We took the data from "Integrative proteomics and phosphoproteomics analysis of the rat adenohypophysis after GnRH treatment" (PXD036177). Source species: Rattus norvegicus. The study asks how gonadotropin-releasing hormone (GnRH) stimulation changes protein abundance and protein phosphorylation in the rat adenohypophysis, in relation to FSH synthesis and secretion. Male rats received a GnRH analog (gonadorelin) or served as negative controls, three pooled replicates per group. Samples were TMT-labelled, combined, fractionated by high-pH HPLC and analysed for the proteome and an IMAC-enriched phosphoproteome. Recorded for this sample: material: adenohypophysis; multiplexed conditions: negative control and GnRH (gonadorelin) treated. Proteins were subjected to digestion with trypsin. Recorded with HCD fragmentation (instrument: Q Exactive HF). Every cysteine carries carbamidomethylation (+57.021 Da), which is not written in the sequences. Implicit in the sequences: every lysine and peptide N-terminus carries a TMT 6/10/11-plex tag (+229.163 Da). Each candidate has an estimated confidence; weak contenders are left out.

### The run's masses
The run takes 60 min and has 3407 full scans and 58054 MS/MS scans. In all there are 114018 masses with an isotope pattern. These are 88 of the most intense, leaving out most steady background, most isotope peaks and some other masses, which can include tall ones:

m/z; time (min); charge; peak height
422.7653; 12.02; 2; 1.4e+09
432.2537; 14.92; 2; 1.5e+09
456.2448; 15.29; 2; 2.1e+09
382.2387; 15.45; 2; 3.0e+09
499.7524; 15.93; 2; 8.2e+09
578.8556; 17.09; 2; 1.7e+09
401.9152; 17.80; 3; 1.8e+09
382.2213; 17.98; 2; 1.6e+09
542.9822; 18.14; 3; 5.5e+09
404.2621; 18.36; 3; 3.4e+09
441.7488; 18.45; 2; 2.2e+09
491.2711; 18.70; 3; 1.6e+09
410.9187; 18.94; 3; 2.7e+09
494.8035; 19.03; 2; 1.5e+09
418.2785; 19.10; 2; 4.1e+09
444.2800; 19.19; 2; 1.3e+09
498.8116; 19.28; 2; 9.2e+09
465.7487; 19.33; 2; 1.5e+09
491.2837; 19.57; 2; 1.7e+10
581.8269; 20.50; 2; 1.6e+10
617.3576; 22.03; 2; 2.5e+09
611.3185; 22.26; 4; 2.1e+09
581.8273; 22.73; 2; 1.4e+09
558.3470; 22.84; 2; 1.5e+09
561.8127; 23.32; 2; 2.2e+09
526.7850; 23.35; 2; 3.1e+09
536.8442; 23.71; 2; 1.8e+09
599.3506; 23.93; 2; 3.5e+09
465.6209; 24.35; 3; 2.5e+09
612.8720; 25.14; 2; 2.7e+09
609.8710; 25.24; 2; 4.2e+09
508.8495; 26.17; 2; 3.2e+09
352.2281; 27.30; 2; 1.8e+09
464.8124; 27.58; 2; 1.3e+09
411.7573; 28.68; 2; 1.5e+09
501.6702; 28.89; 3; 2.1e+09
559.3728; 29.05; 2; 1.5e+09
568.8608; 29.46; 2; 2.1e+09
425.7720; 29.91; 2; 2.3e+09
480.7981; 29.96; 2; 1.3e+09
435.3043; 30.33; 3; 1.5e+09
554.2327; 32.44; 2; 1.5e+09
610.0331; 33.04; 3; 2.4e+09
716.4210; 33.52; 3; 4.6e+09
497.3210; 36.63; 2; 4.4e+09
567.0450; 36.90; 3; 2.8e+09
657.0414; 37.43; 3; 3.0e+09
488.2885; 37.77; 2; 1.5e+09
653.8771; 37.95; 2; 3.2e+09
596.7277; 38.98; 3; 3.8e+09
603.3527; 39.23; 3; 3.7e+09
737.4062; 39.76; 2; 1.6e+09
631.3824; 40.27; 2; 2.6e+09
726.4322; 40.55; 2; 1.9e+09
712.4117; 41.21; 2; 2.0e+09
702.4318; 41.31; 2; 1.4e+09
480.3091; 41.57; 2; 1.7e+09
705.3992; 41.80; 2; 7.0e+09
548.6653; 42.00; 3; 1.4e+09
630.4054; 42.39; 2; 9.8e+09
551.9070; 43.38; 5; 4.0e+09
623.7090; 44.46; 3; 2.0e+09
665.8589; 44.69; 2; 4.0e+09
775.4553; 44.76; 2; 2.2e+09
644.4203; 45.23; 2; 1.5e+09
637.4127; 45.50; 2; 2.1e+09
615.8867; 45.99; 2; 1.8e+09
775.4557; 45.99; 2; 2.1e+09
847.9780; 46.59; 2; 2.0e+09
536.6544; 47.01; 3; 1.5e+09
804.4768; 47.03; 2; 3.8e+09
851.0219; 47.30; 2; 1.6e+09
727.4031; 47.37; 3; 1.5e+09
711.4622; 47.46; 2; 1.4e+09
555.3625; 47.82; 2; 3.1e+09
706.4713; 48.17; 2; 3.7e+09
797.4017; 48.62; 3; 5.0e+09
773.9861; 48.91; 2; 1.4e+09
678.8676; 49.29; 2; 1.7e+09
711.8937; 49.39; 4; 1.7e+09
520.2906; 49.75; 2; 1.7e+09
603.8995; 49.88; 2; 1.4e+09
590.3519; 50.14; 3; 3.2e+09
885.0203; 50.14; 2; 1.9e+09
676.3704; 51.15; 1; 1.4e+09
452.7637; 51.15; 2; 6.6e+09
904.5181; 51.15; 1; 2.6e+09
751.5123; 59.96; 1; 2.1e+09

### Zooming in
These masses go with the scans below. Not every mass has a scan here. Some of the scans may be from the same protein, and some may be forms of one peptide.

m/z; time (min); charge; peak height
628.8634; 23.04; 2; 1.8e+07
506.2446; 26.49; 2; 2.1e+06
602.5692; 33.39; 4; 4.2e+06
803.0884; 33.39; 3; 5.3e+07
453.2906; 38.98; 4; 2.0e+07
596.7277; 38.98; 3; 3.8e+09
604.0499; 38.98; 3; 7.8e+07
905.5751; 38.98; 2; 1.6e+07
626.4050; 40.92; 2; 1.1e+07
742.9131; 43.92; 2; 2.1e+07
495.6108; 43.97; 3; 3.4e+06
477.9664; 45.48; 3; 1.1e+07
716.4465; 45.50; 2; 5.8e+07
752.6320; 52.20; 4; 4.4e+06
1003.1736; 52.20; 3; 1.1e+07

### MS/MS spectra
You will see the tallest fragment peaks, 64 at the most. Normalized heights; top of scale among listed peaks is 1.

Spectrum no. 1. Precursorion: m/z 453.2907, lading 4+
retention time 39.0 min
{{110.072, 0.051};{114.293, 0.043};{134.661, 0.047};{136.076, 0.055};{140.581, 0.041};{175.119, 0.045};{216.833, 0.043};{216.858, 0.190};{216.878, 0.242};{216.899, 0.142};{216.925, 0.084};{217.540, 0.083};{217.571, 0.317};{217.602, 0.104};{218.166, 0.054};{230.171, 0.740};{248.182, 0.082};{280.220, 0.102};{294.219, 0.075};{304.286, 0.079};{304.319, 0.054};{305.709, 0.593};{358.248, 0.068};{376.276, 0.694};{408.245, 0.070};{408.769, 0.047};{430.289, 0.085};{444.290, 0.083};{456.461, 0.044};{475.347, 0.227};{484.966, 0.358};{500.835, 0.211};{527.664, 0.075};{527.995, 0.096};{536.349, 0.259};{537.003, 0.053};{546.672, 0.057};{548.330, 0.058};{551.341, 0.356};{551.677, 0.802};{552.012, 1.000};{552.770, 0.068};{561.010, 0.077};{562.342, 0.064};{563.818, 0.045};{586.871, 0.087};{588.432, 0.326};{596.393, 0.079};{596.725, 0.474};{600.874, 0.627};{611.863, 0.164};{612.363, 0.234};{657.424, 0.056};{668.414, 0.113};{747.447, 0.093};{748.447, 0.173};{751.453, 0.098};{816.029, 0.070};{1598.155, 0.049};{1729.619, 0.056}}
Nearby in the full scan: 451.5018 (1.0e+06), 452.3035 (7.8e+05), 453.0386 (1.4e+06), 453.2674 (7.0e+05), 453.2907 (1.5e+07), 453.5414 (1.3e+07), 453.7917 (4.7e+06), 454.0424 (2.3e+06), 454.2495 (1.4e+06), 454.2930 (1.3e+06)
Best candidate: KQTALAELVK and a sodium ion in place of a proton (+21.982 Da), position not fixed by the fragments
ID confidence: good
From: Albumin (Alb, P02770)
Peak annotations: y(1) (376.276); y(2) (475.347); y(3) (588.432); y(8)^2+ (548.330); y(9)^2+ (612.363); b(1)^2+ (294.219); b(2)^2+ (358.248); b(3)^2+ (408.769); b(4)^2+ (444.290); b(5)^2+ (500.835); b(6)^2+ (536.349); b(7)^2+ (611.863); b(8)^2+ (668.414); cleaved tag (230.171)

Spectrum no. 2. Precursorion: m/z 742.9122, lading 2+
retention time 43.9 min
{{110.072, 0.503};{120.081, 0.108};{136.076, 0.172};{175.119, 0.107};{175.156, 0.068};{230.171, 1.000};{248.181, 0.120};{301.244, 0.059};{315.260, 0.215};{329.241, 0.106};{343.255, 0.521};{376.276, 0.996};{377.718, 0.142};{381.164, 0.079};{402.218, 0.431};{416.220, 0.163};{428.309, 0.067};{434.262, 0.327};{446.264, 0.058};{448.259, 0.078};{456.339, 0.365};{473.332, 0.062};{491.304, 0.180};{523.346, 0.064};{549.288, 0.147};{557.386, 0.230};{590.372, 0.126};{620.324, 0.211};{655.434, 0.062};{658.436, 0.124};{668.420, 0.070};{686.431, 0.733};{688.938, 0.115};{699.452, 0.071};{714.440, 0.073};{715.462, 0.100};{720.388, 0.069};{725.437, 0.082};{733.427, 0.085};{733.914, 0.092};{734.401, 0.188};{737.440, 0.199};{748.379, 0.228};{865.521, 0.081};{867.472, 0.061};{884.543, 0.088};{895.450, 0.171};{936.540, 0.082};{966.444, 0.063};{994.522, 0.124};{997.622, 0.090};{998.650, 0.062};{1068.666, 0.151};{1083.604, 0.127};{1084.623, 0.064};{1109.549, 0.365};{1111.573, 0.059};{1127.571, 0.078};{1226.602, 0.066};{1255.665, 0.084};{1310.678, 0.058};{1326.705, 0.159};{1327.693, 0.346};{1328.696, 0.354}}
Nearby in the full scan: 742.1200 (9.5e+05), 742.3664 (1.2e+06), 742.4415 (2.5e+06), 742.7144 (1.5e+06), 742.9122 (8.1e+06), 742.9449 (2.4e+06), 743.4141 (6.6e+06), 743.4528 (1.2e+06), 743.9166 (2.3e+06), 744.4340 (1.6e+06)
Best candidate: GDFAQFVDK
ID confidence: firm
From: Albumin (Alb, P02770)
Peak annotations: y(1) (376.276); y(2) (491.304); y(3) (590.372); y(4) (737.440); y(6) (936.540); y(7) (1083.604); b(2) (402.218); b(3) (549.288); b(4) (620.324); b(5) (748.379); b(6) (895.450); b(7) (994.522); b(8) (1109.549); a(5) (720.388); precursor-H2O^2+ (733.914); precursor-NH3^2+ (734.401); imm(F) (120.081); cleaved tag (230.171)

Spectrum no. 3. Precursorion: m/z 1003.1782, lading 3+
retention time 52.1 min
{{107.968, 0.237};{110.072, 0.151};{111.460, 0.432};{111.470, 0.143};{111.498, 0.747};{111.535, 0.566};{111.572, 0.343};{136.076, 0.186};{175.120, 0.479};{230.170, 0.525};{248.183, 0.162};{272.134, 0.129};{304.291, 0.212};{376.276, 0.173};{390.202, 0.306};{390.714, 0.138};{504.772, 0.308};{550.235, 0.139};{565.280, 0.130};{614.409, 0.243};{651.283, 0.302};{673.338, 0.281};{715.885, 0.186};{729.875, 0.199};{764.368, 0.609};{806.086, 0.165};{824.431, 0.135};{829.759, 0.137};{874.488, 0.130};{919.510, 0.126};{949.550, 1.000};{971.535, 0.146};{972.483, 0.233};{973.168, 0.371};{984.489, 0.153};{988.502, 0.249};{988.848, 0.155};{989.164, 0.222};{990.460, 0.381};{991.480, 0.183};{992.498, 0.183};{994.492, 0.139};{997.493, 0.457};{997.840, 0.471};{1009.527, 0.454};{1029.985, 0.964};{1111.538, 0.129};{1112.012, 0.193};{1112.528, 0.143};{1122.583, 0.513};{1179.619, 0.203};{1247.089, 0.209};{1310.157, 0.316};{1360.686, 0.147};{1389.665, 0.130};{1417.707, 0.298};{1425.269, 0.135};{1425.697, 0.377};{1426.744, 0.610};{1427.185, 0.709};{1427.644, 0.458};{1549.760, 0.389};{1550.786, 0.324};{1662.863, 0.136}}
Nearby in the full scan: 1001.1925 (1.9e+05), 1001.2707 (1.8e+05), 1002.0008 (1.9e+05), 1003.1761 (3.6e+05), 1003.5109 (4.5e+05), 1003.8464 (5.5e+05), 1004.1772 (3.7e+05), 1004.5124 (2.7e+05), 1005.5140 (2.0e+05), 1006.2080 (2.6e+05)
Best candidate: CCTLPEAQRLPCVEDYLSAILNR
ID confidence: firm
From: Albumin (Alb, P02770)
Peak annotations: y(1) (175.120); y(8) (949.550); y(13) (1549.760); y(14) (1662.863); y(17)^2+ (1009.527); y(19)^2+ (1122.583); b(1) (390.202); b(2) (550.235); b(3) (651.283); b(4) (764.368); b(6) (990.460); b(9)^2+ (673.338); b(10)^2+ (729.875); b(14)^2+ (972.483); b(15)^2+ (1029.985); b(16)^2+ (1111.538); b(19)^2+ (1247.089); y(2)-NH3 (272.134); precursor-NH3^3+ (997.493); imm(Y) (136.076); cleaved tag (230.170)

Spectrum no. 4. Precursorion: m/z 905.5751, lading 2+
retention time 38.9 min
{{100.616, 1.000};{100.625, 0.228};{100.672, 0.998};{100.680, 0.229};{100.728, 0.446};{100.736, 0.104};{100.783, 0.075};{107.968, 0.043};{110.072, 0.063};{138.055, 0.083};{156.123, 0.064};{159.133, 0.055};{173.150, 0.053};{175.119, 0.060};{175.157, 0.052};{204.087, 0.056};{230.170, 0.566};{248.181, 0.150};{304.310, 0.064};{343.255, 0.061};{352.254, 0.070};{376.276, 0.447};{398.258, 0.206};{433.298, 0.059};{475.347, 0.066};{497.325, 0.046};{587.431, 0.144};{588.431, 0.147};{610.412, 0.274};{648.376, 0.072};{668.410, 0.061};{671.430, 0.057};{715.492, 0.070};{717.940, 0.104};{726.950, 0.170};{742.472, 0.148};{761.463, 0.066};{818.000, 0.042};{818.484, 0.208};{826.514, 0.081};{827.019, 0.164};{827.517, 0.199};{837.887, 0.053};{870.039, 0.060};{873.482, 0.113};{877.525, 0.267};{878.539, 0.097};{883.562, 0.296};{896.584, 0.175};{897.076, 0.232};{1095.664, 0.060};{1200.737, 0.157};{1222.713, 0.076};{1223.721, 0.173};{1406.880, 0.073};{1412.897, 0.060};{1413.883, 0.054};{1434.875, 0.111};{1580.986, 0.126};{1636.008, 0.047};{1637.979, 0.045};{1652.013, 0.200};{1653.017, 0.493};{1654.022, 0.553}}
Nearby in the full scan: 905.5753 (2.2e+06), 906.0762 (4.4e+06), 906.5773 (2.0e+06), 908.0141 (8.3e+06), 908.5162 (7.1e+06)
The same neutral mass as scan 1, at another charge and at about the same time. Recurring here: scan 1's b(8)^2+, y(1), y(2) and y(3).
Best candidate: KQTALAELVK, carrying a sodium ion in place of a proton (+21.982 Da) at an undetermined site
ID confidence: good
From: Albumin (Alb, P02770)
Peak annotations: y(1) (376.276); y(2) (475.347); y(3) (588.431); y(8) (1095.664); y(9) (1223.721); b(1) (587.431); b(2) (715.492); b(7) (1222.713); b(8)^2+ (668.410); b(9) (1434.875); b(9)^2+ (717.940); a(9) (1406.880); precursor-H2O^2+ (896.584); precursor-NH3^2+ (897.076); cleaved tag (230.170)

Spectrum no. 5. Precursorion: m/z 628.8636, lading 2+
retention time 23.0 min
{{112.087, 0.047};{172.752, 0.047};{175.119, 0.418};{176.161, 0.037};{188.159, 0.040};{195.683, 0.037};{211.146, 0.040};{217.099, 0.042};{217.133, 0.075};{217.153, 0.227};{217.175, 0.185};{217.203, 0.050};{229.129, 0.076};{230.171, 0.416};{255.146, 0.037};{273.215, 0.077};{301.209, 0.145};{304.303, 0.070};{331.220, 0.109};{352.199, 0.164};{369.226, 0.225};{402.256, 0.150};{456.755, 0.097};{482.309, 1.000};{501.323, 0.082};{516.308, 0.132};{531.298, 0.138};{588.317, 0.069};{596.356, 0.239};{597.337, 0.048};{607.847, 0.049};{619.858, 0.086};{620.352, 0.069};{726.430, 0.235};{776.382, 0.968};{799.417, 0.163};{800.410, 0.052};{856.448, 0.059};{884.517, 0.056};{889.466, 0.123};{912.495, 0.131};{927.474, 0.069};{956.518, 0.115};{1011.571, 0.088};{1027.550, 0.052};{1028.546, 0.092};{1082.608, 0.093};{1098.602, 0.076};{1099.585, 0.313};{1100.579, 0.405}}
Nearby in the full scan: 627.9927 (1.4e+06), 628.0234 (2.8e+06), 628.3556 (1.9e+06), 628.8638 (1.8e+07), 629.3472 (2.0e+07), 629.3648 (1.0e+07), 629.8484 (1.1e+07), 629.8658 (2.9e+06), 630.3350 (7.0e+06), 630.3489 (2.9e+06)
Best candidate: ATEGPNLVAR
ID confidence: firm
From: Albumin (Alb, P02770)
Peak annotations: y(1) (175.119); y(7) (726.430); y(9) (956.518); b(1) (301.209); b(2) (402.256); b(3) (531.298); b(4) (588.317); b(6) (799.417); b(7) (912.495); b(8) (1011.571); b(9) (1082.608); y(2)-NH3 (229.129); a(1) (273.215); precursor-H2O^2+ (619.858); precursor-NH3^2+ (620.352); imm(R-NH3) (112.087); cleaved tag (230.171)

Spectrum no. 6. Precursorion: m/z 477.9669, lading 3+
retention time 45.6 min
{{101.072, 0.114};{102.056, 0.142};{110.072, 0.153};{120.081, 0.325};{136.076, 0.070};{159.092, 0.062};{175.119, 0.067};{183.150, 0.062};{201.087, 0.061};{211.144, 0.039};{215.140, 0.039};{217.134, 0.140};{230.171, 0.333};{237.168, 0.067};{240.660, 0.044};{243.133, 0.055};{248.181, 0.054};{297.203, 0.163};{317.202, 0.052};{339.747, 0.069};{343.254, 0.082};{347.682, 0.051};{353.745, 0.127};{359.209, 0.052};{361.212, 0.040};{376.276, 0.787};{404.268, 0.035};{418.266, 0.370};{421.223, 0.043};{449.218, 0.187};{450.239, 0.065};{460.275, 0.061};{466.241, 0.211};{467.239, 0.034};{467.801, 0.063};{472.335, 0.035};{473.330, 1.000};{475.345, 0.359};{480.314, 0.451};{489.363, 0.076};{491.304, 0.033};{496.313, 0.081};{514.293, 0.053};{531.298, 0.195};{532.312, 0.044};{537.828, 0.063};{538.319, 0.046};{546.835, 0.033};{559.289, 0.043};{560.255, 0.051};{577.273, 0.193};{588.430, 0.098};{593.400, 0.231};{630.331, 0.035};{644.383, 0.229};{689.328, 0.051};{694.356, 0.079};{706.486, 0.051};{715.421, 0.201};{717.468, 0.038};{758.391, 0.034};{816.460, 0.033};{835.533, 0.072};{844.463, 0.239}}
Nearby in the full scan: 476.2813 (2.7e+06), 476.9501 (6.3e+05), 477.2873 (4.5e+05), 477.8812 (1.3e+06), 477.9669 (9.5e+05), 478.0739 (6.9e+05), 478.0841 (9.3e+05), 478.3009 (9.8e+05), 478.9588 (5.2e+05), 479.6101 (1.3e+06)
Against scan 1, the neutral mass is about 378.25 Da lighter. Recurring here: that scan's y(1), y(2) and y(3).
Best candidate: Q[Deamidated]TALAELVK
ID confidence: firm
From: Albumin (Alb, P02770)
Peak annotations: y(1) (376.276); y(2) (475.345); y(3) (588.430); y(4) (717.468); b(1) (359.209); b(3) (531.298); b(4) (644.383); b(5) (715.421); b(6) (844.463); imm(E) (102.056); cleaved tag (230.171)

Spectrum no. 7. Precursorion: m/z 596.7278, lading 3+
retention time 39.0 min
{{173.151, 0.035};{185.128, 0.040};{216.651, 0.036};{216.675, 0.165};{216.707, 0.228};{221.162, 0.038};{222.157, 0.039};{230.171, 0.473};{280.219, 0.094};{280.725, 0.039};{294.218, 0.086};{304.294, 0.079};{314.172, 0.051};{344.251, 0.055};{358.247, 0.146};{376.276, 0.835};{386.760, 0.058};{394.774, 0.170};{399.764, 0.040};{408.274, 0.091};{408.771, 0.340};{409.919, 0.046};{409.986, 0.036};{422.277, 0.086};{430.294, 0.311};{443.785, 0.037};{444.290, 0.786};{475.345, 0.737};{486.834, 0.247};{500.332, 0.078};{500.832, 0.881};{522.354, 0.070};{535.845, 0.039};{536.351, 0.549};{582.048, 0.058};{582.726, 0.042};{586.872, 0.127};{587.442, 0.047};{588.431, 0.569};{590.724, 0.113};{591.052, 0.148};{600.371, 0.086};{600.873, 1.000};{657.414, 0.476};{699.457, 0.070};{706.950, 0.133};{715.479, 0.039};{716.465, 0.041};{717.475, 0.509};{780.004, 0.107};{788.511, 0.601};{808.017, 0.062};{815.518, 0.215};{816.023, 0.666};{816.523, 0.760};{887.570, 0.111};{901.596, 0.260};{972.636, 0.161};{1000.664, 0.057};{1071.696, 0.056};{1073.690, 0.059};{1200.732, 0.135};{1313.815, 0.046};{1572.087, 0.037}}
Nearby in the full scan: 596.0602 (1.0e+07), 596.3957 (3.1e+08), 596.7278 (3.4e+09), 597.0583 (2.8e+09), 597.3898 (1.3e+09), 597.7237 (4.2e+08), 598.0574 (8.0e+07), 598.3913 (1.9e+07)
Compared with scan 1, the neutral mass is about 21.97 Da lighter. Recurring here: scan 1's b(2)^2+, b(3)^2+, b(4)^2+, b(5)^2+, b(6)^2+, y(1), y(2) and y(3). Shifted by that mass, divided by the ion's charge: that scan's b(7)^2+ to 600.873, b(8)^2+ to 657.414.
Best candidate: KQTALAELVK
ID confidence: firm
From: Albumin (Alb, P02770)
Peak annotations: y(1) (376.276); y(2) (475.345); y(3) (588.431); y(4) (717.475); y(5) (788.511); y(6) (901.596); y(7) (972.636); y(8) (1073.690); b(1)^2+ (294.218); b(2) (715.479); b(2)^2+ (358.247); b(3)^2+ (408.771); b(4) (887.570); b(4)^2+ (444.290); b(5) (1000.664); b(5)^2+ (500.832); b(6) (1071.696); b(6)^2+ (536.351); b(7) (1200.732); b(7)^2+ (600.873); b(8) (1313.815); b(8)^2+ (657.414); b(9)^2+ (706.950); y(4)-H2O (699.457); b(3)-H2O^2+ (399.764); precursor-H2O^3+ (590.724); precursor-NH3^3+ (591.052); internal AL (185.128); internal LAE (314.172); cleaved tag (230.171)

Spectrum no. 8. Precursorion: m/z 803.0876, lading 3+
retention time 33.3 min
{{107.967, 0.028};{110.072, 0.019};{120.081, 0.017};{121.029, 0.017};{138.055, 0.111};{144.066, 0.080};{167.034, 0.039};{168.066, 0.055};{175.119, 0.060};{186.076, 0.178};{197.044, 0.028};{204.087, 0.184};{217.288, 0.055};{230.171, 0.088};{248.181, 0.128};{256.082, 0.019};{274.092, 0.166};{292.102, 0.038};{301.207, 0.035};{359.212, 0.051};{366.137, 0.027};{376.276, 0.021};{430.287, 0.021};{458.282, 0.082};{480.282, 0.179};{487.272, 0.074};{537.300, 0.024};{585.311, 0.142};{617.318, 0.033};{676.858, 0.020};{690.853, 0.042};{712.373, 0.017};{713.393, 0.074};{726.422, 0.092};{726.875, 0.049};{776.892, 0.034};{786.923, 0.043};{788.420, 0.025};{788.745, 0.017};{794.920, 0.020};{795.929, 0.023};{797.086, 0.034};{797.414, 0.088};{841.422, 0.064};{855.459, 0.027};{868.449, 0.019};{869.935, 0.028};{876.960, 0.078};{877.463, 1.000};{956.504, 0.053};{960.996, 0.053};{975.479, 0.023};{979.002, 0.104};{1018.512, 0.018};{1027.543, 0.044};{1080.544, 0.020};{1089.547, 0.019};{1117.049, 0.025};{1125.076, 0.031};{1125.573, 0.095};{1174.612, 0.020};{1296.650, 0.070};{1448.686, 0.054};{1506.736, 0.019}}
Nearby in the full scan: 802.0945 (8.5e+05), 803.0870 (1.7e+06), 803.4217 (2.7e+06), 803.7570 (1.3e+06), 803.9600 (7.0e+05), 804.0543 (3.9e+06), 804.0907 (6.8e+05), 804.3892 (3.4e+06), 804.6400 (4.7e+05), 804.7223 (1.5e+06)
Against scan 5, this peptide measures about 1150.53 Da heavier. Recurring here: scan 5's b(1), y(1), y(7) and y(9).
Best candidate: AADKDNCFATEGPNLVAR
ID confidence: firm
From: Albumin (Alb, P02770)
Peak annotations: y(1) (175.119); y(7) (726.422); y(8) (855.459); y(9) (956.504); y(10) (1027.543); y(11) (1174.612); y(13) (1448.686); y(15)^2+ (960.996); y(16)^2+ (1018.512); b(1) (301.207); b(3) (487.272); b(5)^2+ (480.282); b(6)^2+ (537.300); b(7)^2+ (617.318); b(8)^2+ (690.853); b(10)^2+ (776.892); b(11)^2+ (841.422); b(12)^2+ (869.935); b(14)^2+ (975.479); b(17)^2+ (1117.049); precursor-H2O^3+ (797.086); precursor-NH3^3+ (797.414); imm(F) (120.081); cleaved tag (230.171)

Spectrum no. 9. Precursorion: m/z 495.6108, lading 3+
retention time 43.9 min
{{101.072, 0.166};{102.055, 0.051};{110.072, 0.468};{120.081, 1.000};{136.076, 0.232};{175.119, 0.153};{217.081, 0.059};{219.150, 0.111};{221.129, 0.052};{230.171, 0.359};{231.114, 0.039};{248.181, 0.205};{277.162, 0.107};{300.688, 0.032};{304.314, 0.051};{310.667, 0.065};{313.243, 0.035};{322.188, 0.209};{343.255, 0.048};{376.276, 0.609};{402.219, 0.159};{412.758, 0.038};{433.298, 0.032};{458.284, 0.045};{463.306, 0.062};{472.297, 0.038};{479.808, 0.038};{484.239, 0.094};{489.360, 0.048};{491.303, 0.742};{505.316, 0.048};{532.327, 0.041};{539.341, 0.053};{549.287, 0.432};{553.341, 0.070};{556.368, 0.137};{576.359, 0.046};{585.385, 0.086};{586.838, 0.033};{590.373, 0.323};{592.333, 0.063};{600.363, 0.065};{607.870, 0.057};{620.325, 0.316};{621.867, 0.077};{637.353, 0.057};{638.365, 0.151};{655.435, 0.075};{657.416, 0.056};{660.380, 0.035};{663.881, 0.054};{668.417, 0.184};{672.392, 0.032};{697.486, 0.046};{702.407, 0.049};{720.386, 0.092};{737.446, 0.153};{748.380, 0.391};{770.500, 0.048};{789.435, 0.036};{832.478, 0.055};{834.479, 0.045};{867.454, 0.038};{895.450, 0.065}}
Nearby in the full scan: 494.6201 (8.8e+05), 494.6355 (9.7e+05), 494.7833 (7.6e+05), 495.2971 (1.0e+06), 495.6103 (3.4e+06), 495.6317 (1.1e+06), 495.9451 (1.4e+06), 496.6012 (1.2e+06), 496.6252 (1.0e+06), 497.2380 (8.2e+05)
Same neutral mass as scan 2, in a different charge state and at about the same time. The peaks in common include that scan's b(3), b(4), b(5), b(6), y(1), y(2), y(3) and y(4).
Best candidate: GDFAQFVDK
ID confidence: firm
From: Albumin (Alb, P02770)
Peak annotations: y(1) (376.276); y(2) (491.303); y(3) (590.373); y(4) (737.446); b(2) (402.219); b(3) (549.287); b(4) (620.325); b(5) (748.380); b(6) (895.450); a(4) (592.333); a(5) (720.386); a(6) (867.454); imm(Q) (101.072); imm(F) (120.081); cleaved tag (230.171)

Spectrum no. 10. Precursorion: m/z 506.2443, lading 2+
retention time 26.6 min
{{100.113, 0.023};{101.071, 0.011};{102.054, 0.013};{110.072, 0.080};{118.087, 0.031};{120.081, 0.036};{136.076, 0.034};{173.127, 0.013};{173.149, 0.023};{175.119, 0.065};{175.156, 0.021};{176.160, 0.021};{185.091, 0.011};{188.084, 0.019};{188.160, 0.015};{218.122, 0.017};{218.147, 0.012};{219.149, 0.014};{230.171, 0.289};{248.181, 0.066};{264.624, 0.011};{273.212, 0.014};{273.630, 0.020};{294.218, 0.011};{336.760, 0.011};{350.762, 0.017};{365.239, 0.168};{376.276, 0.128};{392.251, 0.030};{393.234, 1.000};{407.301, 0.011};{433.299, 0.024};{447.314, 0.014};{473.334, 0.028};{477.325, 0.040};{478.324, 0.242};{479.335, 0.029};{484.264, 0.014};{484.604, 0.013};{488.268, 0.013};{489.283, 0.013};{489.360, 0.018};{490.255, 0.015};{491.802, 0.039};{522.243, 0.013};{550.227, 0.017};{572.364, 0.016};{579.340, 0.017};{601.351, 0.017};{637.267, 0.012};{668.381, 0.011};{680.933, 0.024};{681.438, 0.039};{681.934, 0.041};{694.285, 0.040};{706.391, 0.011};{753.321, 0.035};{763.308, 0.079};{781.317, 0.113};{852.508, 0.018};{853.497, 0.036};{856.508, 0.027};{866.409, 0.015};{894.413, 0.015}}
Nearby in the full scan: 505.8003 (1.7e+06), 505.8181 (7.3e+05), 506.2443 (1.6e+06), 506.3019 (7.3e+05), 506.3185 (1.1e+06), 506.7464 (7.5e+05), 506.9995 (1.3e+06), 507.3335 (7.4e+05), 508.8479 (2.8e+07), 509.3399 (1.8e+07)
Best candidate: CCSGSLV
ID confidence: fair
From: Albumin (Alb, P02770), if the peptide is right
Peak annotations: y(1) (118.087); b(2) (550.227); b(3) (637.267); b(4) (694.285); b(5) (781.317); b(6) (894.413); b(5)-H2O (763.308); a(2) (522.243); a(5) (753.321); a(6) (866.409); cleaved tag (230.171)

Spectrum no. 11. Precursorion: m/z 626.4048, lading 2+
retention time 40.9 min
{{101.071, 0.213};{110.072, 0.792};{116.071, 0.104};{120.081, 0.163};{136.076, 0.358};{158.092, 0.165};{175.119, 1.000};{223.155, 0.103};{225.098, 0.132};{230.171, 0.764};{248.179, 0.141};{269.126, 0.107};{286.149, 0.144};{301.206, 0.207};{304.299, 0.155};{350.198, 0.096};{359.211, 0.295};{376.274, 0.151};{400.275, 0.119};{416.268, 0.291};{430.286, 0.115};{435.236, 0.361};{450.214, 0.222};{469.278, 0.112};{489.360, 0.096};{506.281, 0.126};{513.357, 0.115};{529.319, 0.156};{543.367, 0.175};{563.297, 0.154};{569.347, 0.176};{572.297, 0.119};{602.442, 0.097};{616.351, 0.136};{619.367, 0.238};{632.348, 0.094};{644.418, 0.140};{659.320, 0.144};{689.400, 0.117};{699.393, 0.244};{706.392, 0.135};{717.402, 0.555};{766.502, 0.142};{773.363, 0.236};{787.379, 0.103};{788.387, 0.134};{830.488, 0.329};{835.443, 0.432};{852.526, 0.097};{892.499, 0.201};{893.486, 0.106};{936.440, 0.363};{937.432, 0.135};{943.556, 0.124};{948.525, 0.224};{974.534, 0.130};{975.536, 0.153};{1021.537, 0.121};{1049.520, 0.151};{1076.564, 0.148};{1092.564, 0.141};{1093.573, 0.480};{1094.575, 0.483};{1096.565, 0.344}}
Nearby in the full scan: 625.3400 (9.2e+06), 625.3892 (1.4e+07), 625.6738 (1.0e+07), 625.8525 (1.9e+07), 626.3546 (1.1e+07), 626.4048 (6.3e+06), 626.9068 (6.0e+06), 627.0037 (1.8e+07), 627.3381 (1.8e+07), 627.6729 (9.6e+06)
Best candidate: AVLGPVPLTR
ID confidence: good
From: LysM and putative peptidoglycan-binding domain-containing protein 1 (Lysmd1, Q5HZA4)
Peak annotations: y(1) (175.119); y(8) (852.526); b(1) (301.206); b(2) (400.275); b(3) (513.357); b(6) (766.502); y(1)-NH3 (158.092); y(4)-NH3 (469.278); cleaved tag (230.171)
Looks chimeric with: GELSTLLYNSHPYR (3+, m/z 627.00): y(3) (435.236); b(3) (529.319); y(4) (572.297); b(4) (616.351); y(5) (659.320); b(5) (717.402); y(6) (773.363); y(8) (1049.520)

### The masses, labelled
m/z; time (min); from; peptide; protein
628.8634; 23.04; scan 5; ATEGPNLVAR; Alb
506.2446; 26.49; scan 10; CCSGSLV (uncertain); Alb, if the peptide is right
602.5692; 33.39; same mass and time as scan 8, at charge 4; AADKDNCFATEGPNLVAR; Alb
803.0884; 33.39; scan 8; AADKDNCFATEGPNLVAR; Alb
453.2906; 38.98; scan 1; KQTALAELVK, carrying a sodium ion in place of a proton (+21.982 Da) at an undetermined site; Alb
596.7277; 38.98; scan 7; KQTALAELVK; Alb
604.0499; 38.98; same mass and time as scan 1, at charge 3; KQTALAELVK and a sodium ion in place of a proton (+21.982 Da), position not fixed by the fragments; Alb
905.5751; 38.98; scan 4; KQTALAELVK plus a sodium ion in place of a proton (+21.982 Da), site not determined; Alb
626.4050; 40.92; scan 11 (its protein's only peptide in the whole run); AVLGPVPLTR; Lysmd1 (rests on one peptide)
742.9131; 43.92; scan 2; GDFAQFVDK; Alb
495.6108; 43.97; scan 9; GDFAQFVDK; Alb
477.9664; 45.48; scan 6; Q[Deamidated]TALAELVK; Alb
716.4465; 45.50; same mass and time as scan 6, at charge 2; Q[Deamidated]TALAELVK; Alb
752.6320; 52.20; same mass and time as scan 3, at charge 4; CCTLPEAQRLPCVEDYLSAILNR; Alb
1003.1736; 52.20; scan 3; CCTLPEAQRLPCVEDYLSAILNR; Alb

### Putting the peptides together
- Scans 1, 2, 3, 4, 5, 6, 7, 8 and 9: 6 peptides of Albumin (Alb, P02770). These scans cover residues 461-483, 549-558, 573-581 and 585-602 of its 608 residues. Scan 10 may belong here too.